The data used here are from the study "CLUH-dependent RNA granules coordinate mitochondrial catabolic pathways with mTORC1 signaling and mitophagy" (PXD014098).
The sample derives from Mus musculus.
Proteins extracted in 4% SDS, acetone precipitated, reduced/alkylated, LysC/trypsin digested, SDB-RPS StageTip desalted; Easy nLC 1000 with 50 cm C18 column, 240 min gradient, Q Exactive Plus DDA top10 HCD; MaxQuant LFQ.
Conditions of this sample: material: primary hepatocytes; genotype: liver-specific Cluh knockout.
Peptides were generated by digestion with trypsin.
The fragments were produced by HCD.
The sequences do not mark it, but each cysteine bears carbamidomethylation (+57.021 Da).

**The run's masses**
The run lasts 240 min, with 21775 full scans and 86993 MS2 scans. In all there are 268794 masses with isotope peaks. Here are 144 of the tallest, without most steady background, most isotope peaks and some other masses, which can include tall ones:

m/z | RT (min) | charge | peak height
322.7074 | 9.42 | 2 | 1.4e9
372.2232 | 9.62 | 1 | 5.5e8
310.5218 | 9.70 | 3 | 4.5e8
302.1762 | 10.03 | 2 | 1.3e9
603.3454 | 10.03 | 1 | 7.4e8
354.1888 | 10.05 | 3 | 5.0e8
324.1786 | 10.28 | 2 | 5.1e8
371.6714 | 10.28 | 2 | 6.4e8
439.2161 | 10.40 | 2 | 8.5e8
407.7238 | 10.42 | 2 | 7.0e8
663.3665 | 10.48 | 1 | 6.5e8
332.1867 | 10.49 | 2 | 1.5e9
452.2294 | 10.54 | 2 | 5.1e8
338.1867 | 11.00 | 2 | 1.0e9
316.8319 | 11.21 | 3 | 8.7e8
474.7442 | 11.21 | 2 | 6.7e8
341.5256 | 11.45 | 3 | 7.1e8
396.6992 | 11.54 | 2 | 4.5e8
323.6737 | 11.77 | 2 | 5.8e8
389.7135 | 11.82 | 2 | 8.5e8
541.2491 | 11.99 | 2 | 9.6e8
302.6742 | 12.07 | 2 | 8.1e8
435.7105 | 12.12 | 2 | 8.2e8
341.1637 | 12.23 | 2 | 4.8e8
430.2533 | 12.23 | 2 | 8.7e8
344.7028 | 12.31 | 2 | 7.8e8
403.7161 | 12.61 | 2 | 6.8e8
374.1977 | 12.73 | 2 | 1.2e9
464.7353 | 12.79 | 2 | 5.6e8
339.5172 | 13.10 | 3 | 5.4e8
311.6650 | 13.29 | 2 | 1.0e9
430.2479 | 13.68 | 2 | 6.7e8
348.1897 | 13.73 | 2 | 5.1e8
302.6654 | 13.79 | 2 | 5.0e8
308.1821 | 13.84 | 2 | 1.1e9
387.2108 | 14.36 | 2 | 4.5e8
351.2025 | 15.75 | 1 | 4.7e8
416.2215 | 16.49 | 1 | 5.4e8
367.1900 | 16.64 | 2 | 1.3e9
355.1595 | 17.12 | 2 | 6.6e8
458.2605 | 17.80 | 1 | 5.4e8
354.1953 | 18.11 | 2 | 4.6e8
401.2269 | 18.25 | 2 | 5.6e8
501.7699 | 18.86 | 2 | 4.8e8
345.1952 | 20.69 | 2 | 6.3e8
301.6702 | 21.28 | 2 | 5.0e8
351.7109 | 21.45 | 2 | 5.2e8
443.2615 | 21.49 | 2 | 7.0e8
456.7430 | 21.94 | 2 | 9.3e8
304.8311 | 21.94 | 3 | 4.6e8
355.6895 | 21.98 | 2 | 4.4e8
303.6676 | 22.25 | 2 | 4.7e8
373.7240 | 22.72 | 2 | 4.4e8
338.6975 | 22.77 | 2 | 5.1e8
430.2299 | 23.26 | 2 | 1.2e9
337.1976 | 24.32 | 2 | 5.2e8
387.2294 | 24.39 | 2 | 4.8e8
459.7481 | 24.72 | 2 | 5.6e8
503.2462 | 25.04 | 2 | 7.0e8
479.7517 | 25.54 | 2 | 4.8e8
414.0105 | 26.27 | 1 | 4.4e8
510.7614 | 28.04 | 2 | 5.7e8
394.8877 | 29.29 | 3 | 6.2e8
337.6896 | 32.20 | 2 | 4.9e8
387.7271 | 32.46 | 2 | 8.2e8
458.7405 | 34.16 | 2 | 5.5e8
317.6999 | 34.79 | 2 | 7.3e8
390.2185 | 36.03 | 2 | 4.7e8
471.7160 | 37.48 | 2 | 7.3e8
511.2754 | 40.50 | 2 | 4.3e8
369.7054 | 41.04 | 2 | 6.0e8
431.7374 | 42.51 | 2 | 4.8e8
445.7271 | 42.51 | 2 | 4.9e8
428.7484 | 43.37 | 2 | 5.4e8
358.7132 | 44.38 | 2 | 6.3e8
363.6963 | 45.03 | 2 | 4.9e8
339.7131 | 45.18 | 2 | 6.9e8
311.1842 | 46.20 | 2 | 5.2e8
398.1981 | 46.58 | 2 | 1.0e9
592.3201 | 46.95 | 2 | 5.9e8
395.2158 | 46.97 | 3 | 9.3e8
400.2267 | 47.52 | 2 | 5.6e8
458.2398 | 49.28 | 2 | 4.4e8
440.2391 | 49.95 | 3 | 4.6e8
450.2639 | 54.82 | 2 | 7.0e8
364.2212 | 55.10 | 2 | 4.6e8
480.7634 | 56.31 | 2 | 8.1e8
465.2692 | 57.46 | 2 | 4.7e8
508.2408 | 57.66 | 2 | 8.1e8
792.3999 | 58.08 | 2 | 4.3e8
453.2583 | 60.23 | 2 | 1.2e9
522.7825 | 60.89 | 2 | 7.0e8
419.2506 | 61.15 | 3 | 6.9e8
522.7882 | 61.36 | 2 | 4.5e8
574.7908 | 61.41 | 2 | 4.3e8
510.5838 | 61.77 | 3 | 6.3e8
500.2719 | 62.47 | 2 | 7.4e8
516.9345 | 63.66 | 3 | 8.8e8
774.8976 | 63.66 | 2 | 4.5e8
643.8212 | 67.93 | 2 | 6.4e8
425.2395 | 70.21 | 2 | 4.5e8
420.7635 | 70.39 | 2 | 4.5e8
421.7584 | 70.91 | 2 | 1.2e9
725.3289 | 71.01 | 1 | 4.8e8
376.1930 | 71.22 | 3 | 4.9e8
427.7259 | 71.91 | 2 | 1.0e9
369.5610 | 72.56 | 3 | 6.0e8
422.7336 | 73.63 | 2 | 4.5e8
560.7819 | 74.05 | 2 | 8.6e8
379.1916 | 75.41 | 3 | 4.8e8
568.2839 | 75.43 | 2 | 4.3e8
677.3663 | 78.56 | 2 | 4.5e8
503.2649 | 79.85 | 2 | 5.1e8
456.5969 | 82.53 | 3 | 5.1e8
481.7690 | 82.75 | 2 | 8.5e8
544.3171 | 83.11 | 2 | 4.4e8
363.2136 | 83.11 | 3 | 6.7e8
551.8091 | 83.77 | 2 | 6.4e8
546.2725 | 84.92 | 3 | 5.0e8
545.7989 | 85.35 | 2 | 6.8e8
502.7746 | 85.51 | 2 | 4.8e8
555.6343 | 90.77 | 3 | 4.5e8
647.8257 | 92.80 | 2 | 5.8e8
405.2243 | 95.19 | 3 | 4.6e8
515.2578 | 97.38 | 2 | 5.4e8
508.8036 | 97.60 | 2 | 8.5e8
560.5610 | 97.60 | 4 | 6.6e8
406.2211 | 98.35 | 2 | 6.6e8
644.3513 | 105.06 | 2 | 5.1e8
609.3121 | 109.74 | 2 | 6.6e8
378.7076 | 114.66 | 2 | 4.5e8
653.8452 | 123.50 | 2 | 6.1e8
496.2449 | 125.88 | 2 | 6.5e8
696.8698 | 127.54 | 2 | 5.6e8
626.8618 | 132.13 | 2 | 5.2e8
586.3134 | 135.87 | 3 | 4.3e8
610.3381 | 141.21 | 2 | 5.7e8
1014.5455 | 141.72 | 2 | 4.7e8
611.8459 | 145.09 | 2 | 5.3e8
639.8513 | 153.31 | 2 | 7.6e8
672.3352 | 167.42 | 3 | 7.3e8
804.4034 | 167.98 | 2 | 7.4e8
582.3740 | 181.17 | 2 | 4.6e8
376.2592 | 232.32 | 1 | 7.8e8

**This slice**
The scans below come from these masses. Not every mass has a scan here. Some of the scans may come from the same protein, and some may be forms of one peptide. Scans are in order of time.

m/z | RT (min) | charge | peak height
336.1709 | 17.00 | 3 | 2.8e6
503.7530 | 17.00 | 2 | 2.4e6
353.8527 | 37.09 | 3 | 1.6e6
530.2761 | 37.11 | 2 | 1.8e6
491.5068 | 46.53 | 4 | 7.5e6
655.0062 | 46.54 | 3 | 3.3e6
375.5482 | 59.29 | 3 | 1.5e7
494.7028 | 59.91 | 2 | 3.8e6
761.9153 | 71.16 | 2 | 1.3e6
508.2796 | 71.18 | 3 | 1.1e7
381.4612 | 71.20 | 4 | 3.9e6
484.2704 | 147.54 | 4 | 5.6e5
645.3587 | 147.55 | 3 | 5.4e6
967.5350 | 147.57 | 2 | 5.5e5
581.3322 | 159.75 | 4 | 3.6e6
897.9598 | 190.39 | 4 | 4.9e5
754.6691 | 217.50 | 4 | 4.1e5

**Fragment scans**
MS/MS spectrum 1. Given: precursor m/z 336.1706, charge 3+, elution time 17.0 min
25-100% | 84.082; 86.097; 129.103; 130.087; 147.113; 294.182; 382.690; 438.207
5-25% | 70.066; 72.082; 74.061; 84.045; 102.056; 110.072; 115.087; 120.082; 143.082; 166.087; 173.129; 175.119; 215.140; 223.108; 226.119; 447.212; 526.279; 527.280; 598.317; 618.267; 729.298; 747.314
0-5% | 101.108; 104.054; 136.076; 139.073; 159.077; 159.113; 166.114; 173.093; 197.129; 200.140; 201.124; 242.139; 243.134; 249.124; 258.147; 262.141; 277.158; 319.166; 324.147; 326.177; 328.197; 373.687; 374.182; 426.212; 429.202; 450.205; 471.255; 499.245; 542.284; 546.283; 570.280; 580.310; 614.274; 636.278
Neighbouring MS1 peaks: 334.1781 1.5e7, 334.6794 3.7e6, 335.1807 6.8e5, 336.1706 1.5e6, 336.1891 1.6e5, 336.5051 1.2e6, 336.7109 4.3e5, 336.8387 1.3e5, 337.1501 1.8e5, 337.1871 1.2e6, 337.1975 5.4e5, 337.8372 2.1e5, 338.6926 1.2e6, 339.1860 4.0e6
Fragment ions: y1+ +K at 147.113, y1++ at 74.061, y2+ +D at 262.141, y3+ +G at 319.166, y4+ +M at 450.205, y7++ +GTR at 382.690, y8++ +E at 447.212, b2+ +LE at 243.134, y1-H2O+ at 129.103, y1-NH3+ at 130.087, y7-H2O++ at 373.687, y7-NH3++ at 374.182, y8-H2O++ at 438.207, a2+ at 215.140, GT internal at 159.077, imm. E-H2O at 84.045, imm. K-NH3 at 84.082, imm. L/I at 86.097, imm. K at 101.108, imm. E at 102.056, imm. M at 104.054
Peptide candidates:
1. LEGTRMGDK, probability 98%
From: U5 small nuclear ribonucleoprotein 200 kDa helicase (Snrnp200, Q6P4T2)

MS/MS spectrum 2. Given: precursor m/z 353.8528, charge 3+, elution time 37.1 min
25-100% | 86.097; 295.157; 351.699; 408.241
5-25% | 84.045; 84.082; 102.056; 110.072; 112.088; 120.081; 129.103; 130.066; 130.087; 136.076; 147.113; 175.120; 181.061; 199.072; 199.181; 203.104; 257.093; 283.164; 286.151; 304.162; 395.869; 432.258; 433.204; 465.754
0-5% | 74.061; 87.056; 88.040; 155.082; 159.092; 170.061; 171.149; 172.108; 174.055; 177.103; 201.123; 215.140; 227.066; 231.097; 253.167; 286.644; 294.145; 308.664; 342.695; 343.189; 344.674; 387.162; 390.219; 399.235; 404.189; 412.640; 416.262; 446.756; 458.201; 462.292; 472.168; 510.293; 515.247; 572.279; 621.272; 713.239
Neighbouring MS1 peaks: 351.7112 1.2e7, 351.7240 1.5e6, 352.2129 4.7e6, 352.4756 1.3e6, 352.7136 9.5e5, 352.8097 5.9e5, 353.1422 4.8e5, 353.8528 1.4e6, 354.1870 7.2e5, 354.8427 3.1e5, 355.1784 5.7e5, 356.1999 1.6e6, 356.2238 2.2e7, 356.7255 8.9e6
Fragment ions: y1+ +R at 175.120, y2+ +E at 304.162, y3+ +E at 433.204, y4++ +R at 295.157, y5++ +I at 351.699, y6++ +L at 408.241, y7++ +D at 465.754, y2-H2O+ at 286.151, y4-NH3+ at 572.279, y4-NH3++ at 286.644, y5-H2O++ at 342.695, y5-NH3++ at 343.189, y6-H2O++ at 399.235, b2-H2O+ at 227.066, a1+ at 102.056, imm. E-H2O at 84.045, imm. L/I at 86.097, imm. D at 88.040, imm. R-NH3 at 112.088
Peptide candidates:
1. EDLIREER, probability 99%
From: U5 small nuclear ribonucleoprotein 200 kDa helicase (Snrnp200, Q6P4T2)

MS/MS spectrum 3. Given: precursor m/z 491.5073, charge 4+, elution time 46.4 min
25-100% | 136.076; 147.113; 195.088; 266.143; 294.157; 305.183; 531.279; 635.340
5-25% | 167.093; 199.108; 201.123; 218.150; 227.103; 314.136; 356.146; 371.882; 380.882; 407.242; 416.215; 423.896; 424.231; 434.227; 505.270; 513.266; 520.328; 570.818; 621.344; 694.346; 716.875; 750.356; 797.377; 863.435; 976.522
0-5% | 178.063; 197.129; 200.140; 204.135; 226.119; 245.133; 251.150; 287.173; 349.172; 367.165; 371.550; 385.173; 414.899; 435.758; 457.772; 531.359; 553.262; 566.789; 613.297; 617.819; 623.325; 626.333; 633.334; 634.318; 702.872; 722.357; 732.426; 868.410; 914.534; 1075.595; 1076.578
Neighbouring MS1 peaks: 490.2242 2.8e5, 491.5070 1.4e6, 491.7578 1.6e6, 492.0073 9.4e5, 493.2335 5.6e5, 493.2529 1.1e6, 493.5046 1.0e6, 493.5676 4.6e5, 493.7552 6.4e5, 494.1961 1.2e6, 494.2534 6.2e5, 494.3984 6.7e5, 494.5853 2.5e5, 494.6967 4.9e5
Fragment ions: y1+ +K at 147.113, y2+ +A at 218.150, y3+ +S at 305.183, y4+ +E at 434.227, y5+ +P at 531.279, y5++ at 266.143, y6+ +Y at 694.346, b2+ +GH at 195.088, b3+ +V at 294.157, b4+ +L at 407.242, b5+ +L at 520.328, b8+ +HRT at 914.534, b8++ at 457.772, b10++ +PE at 570.818, b10+++ at 380.882, b11++ +E at 635.340, b11+++ at 423.896, b12++ +Y at 716.875, y2-H2O+ at 200.140, y2-NH3+ at 201.123, y3-H2O+ at 287.173, y4-H2O+ at 416.215, y5-H2O+ at 513.266, b11-H2O++ at 626.333, a2+ at 167.093, TP internal at 199.108, PE internal at 227.103, LH internal at 251.150, PES internal at 314.136, PEE internal at 356.146, PESA internal at 385.173, imm. Y at 136.076, b11+++ isotope at 424.231
Peptide candidates:
1. GHVLLHRTPEEYPESAK, probability 99%
From: N(G),N(G)-dimethylarginine dimethylaminohydrolase 1 (Ddah1, Q9CWS0)

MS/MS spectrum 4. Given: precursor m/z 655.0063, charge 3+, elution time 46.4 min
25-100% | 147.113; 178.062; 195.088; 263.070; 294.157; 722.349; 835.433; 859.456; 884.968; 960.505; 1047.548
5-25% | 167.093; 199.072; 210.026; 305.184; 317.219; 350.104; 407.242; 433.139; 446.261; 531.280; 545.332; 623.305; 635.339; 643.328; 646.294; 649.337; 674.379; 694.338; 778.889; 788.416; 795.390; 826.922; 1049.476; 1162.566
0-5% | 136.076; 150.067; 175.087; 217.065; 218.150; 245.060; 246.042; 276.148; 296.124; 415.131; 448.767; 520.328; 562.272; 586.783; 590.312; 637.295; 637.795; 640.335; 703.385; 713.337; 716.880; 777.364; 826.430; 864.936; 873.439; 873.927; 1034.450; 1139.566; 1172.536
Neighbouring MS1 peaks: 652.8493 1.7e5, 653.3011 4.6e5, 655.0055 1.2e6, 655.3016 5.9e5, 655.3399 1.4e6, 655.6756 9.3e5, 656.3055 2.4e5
Same neutral mass as scan 3, at another charge and at about the same time. The peaks in common include that scan's b5+, b11++, b12++, y1+, y2+, y3+, y5+ and y6+.
Fragment ions: y1+ +K at 147.113, y2+ +A at 218.150, y3+ +S at 305.184, y5+ +PE at 531.280, y6+ +Y at 694.338, y9+ +PEE at 1049.476, y12++ +HRT at 722.349, y13++ +L at 778.889, y14++ +L at 835.433, y15++ +V at 884.968, y15+++ at 590.312, b2+ +GH at 195.088, b3+ +V at 294.157, b4+ +L at 407.242, b5+ +L at 520.328, b11++ at 635.339, b12++ +Y at 716.880, b15++ +PES at 873.439, y12-H2O++ at 713.337, y14-H2O++ at 826.430, y14-NH3++ at 826.922, b3-H2O+ at 276.148, b8-H2O++ at 448.767, a2+ at 167.093, precursor-NH3+++ at 649.337, imm. Y at 136.076
Peptide candidates:
1. GHVLLHRTPEEYPESAK, probability 99%
From: N(G),N(G)-dimethylarginine dimethylaminohydrolase 1 (Ddah1, Q9CWS0)
Looks chimeric with: M[Oxidation]DSTANEVEAVK (2+), giving b2+ at 263.070, y3+ at 317.219, b3+ at 350.104, y4+ at 446.261, y5+ at 545.332, y6+ at 674.379, y7+ at 788.416, y8+ at 859.456, y9+ at 960.505, y11+ at 1162.566

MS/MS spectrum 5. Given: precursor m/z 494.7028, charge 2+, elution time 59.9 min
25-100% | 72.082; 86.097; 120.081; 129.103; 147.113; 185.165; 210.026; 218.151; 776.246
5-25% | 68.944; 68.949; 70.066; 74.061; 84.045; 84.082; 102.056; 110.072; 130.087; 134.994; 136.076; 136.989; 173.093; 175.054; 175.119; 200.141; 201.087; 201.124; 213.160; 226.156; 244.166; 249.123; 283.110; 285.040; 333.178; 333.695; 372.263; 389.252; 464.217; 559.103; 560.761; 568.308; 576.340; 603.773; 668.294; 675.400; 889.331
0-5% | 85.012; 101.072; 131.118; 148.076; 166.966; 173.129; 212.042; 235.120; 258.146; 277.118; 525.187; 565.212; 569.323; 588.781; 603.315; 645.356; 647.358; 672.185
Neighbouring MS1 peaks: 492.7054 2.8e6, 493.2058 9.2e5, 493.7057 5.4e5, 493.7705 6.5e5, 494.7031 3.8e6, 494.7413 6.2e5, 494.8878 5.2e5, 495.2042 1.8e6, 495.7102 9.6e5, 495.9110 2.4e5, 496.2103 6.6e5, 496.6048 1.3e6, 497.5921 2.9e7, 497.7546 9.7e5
Fragment ions: no ion series assigned
Peptide candidates: none found

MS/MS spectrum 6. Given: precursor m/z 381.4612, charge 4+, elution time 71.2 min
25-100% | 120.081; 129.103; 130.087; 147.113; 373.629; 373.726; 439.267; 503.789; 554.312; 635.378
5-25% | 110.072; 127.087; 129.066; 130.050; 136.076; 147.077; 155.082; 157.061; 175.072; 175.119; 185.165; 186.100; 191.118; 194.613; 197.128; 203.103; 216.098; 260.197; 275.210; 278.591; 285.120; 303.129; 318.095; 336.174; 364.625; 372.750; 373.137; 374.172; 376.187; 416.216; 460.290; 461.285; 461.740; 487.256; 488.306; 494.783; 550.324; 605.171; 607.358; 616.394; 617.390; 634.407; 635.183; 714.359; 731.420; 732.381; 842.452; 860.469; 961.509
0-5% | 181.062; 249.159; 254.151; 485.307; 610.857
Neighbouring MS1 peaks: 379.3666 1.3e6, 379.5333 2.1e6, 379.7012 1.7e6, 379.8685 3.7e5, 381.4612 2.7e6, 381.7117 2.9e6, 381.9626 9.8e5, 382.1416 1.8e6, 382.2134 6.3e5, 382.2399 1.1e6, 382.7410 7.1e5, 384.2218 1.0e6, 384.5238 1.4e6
Fragment ions: y1+ +K at 147.113, y2+ +K at 275.210, y7++ at 439.267, y8++ +E at 503.789, y9++ +T at 554.312, y10++ +I at 610.857, b2+ +SS at 175.072, b3+ +Q at 303.129, b4+ +I at 416.216, y1-H2O+ at 129.103, y1-NH3+ at 130.087, y8-H2O++ at 494.783, b2-H2O+ at 157.061, b3-H2O+ at 285.120, a2+ at 147.077, imm. F at 120.081
Peptide candidates:
1. SSQITEDFRALKK, probability 99%
From: Acyl-CoA 6-desaturase (Fads2, Q9Z0R9)

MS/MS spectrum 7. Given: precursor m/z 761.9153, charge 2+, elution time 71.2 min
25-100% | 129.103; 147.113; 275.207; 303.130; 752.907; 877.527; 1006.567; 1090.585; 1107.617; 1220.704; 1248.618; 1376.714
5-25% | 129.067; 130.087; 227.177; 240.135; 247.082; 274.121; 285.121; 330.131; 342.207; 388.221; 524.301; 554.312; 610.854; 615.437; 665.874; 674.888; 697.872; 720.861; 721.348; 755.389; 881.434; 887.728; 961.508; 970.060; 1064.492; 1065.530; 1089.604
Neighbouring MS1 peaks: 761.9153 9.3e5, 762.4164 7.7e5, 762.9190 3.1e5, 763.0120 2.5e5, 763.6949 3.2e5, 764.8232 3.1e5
Same neutral mass as scan 6, in a different charge state and at about the same time. Recurring here: that scan's b3+, y1+, y2+, y9++ and y10++.
Fragment ions: y1+ +K at 147.113, y2+ +K at 275.207, y5+ +RAL at 615.437, y7+ +DF at 877.527, y8+ +E at 1006.567, y9+ +T at 1107.617, y9++ at 554.312, y10+ +I at 1220.704, y10++ at 610.854, y11++ +Q at 674.888, b3+ +SSQ at 303.130, b9+ at 1064.492, b11+ +AL at 1248.618, b12+ +K at 1376.714, y1-H2O+ at 129.103, y1-NH3+ at 130.087, y9-H2O+ at 1089.604, y9-NH3+ at 1090.585, y11-H2O++ at 665.874, b3-H2O+ at 285.121, precursor-H2O++ at 752.907
Peptide candidates:
1. SSQITEDFRALKK, probability 99%
From: Acyl-CoA 6-desaturase (Fads2, Q9Z0R9)

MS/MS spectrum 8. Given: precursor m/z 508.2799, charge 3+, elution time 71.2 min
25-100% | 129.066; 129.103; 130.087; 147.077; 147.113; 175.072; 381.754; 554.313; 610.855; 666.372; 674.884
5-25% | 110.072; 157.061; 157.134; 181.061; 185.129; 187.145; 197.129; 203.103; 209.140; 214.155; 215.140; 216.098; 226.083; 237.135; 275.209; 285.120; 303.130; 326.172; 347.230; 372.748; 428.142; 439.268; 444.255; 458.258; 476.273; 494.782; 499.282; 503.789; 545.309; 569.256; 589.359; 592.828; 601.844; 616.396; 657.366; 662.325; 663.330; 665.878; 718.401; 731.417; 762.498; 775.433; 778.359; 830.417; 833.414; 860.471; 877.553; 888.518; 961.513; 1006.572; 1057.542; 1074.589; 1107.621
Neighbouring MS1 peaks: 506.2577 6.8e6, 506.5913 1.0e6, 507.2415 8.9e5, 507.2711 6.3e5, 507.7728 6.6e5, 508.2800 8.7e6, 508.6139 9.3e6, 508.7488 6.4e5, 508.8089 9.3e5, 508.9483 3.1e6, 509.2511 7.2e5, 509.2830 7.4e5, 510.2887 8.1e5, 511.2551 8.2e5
Same neutral mass as scan 7, in a different charge state and at about the same time. The peaks in common include that scan's b3+, y1+, y2+, y8+, y9+, y9++, y10++ and y11++.
Fragment ions: y1+ +K at 147.113, y2+ +K at 275.209, y6+ at 762.498, y6++ at 381.754, y7++ +D at 439.268, y8+ +E at 1006.572, y8++ at 503.789, y9+ +T at 1107.621, y9++ at 554.313, y10++ +I at 610.855, y11++ +Q at 674.884, y12++ +S at 718.401, b2+ +SS at 175.072, b3+ +Q at 303.130, y1-H2O+ at 129.103, y1-NH3+ at 130.087, y8-H2O++ at 494.782, y9-H2O++ at 545.309, y10-H2O++ at 601.844, y11-H2O++ at 665.878, y11-NH3++ at 666.372, b2-H2O+ at 157.061, b3-H2O+ at 285.120, a2+ at 147.077, AL-CO internal at 157.134, AL internal at 185.129, IT-CO internal at 187.145, IT-H2O internal at 197.129, IT internal at 215.140, SQ internal at 216.098
Peptide candidates:
1. SSQITEDFRALKK, probability 99%
From: Acyl-CoA 6-desaturase (Fads2, Q9Z0R9)

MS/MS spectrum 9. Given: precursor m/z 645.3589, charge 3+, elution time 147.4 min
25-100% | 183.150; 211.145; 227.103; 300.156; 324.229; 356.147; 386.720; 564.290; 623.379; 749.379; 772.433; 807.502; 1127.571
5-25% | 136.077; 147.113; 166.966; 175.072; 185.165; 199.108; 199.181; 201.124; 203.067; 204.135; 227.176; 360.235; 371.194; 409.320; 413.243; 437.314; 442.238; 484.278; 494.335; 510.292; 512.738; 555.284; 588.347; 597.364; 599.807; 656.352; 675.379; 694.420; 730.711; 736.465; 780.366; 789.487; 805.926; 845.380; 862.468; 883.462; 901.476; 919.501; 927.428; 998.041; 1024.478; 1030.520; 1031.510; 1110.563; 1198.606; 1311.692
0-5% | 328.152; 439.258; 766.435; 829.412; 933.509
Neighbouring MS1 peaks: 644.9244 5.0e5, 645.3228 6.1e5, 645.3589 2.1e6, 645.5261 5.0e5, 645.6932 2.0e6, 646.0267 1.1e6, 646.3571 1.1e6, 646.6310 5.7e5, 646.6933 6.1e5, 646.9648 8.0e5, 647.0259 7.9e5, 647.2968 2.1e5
Fragment ions: y1+ +K at 147.113, y2+ +G at 204.135, y3+ +R at 360.235, y5+ +LD at 588.347, y6+ +S at 675.379, y7+ +P at 772.433, y7++ at 386.720, y8+ +E at 901.476, y9+ +E at 1030.520, y10+ +P at 1127.571, y10++ at 564.290, y11+ +A at 1198.606, y11++ at 599.807, y12+ +L at 1311.692, y12++ at 656.352, y14++ +GE at 749.379, y15++ +I at 805.926, y16++ +L at 862.468, b2+ +PL at 211.145, b3+ +L at 324.229, b4+ +I at 437.314, b5+ +G at 494.335, b6+ +E at 623.379, b7+ +L at 736.465, b8+ +A at 807.502, y8-H2O+ at 883.462, y8-H2O++ at 442.238, y10-H2O++ at 555.284, b8-H2O+ at 789.487, a2+ at 183.150, a4+ at 409.320, PE-CO internal at 199.108, LL-CO internal at 199.181, SL internal at 201.124, PE internal at 227.103, LL internal at 227.176, IGE internal at 300.156, PEE internal at 356.147, GELA internal at 371.194, LIGE internal at 413.243
Peptide candidates:
1. PLLIGELAPEEPSLDRGK, probability 99%
From: Acyl-CoA 6-desaturase (Fads2, Q9Z0R9)

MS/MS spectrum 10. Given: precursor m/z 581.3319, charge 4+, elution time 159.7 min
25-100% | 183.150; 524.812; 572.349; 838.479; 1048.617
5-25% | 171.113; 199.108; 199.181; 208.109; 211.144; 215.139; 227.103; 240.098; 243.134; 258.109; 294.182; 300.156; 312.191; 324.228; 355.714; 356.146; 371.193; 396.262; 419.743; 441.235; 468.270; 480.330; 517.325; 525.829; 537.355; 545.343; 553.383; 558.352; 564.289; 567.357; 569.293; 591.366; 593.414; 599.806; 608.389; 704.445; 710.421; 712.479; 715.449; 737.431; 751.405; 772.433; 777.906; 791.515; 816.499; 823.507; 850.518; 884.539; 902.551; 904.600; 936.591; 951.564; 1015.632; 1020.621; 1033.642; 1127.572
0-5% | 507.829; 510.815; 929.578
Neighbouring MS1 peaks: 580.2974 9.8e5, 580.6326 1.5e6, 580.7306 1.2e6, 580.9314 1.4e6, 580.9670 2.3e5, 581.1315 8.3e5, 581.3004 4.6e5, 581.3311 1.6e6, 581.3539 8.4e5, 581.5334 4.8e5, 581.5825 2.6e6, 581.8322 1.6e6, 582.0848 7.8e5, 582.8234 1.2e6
Relative to scan 9, this peptide measures about 388.24 Da heavier. Recurring here: scan 9's y7+, y10+, y10++ and y11++. Shifted by that mass: scan 9's b3+ to 712.479 (b6+ here).
Fragment ions: y7+ at 772.433, y10+ +PEE at 1127.572, y10++ at 564.289, y11++ +A at 599.806, b6+ at 712.479
Peptide candidates:
1. FLKPLLIGELAPEEPSLDRGK, probability 60%
From: Acyl-CoA 6-desaturase (Fads2, Q9Z0R9), if the peptide is right

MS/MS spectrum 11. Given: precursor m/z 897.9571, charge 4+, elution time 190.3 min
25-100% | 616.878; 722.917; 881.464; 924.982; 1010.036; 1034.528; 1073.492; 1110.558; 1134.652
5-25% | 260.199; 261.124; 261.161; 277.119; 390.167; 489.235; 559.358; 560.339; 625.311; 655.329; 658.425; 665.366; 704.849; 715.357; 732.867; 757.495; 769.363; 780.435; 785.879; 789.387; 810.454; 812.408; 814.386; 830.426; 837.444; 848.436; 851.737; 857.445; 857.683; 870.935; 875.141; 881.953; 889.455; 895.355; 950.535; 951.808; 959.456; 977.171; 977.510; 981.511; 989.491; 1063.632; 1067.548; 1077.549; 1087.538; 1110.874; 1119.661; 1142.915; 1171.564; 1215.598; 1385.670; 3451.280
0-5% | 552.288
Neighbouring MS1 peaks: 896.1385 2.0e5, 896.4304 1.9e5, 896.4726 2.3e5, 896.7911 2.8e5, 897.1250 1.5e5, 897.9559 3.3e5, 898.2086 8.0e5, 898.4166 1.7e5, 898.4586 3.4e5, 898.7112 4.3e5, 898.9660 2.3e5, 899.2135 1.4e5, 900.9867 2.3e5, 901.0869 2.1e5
Fragment ions: y5+ at 559.358, y6+ +V at 658.425, y7+ +V at 757.495, y11+ at 1119.661, y11++ at 560.339, y12++ +L at 616.878, y14++ +PD at 722.917, y15++ +D at 780.435, y17++ +SD at 881.464, y18++ +S at 924.982, y19++ +L at 981.511, y20++ +G at 1010.036, b2+ +YP at 261.124, b3+ +E at 390.167, b4+ +V at 489.235, b11++ at 625.311, b14++ +SYA at 785.879, b15++ +G at 814.386, b16++ +L at 870.935
Peptide candidates:
1. YPEVGDVRVSFSYAGLSSDDPDLGPAHVVTVIAR, probability 90%
From: Transmembrane protein 43 (Tmem43, Q9DBS1)

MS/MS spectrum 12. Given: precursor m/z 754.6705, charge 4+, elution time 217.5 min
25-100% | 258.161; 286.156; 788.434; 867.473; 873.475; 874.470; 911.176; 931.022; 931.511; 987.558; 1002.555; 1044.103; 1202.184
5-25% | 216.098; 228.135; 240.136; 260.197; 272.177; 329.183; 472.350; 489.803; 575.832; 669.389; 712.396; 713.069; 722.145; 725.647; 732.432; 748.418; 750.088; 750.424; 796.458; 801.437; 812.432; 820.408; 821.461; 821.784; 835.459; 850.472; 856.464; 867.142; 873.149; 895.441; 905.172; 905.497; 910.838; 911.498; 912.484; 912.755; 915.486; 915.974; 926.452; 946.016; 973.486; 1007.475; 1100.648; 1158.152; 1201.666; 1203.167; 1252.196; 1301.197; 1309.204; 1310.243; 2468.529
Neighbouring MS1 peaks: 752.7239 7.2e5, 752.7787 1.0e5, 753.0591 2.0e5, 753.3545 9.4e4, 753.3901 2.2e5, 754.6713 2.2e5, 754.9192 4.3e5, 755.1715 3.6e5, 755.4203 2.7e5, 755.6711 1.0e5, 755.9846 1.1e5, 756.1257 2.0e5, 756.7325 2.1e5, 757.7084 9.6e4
Fragment ions: y2+ +LK at 260.197, y4+ +VI at 472.350, y15++ at 874.470, y16++ +I at 931.022, y17++ +L at 987.558, y18++ +I at 1044.103, y19++ +I at 1100.648, y20++ +D at 1158.152, y21++ +S at 1201.666, y21+++ at 801.437, y22++ +T at 1252.196, y23++ +N at 1309.204, y23+++ at 873.149, y24+++ +I at 910.838, b2+ +VW at 286.156, a2+ at 258.161, precursor-NH3++++ at 750.424, NT internal at 216.098, IN internal at 228.135, INT internal at 329.183
Peptide candidates:
1. VWINTSDIILIGLRDYQDNKADVILK, probability 90%
From: Eukaryotic translation initiation factor 1A (Eif1a, Q60872)

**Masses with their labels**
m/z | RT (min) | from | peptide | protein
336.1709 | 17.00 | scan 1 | LEGTRMGDK | Snrnp200
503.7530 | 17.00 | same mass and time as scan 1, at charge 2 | LEGTRMGDK | Snrnp200
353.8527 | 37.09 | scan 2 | EDLIREER | Snrnp200
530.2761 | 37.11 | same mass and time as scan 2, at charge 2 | EDLIREER | Snrnp200
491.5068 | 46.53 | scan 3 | GHVLLHRTPEEYPESAK | Ddah1
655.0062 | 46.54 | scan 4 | GHVLLHRTPEEYPESAK | Ddah1
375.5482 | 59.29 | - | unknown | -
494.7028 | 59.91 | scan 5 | unknown | -
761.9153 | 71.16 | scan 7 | SSQITEDFRALKK | Fads2
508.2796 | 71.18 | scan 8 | SSQITEDFRALKK | Fads2
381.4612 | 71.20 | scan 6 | SSQITEDFRALKK | Fads2
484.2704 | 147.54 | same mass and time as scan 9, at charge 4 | PLLIGELAPEEPSLDRGK | Fads2
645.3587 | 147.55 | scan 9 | PLLIGELAPEEPSLDRGK | Fads2
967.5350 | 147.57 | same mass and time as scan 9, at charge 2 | PLLIGELAPEEPSLDRGK | Fads2
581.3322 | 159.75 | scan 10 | FLKPLLIGELAPEEPSLDRGK (uncertain) | Fads2, if the peptide is right
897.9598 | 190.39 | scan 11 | YPEVGDVRVSFSYAGLSSDDPDLGPAHVVTVIAR | Tmem43
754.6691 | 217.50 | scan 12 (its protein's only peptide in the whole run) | VWINTSDIILIGLRDYQDNKADVILK | Eif1a (rests on one peptide)

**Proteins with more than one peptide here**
- Scans 1 and 2: 2 peptides of U5 small nuclear ribonucleoprotein 200 kDa helicase (Snrnp200, Q6P4T2). These scans cover residues 47-55 and 369-376 of its 2136 residues.
- Scans 6, 7, 8 and 9: 2 peptides of Acyl-CoA 6-desaturase (Fads2, Q9Z0R9). These scans cover residues 88-118 of its 444 residues. Scan 10 may belong here too.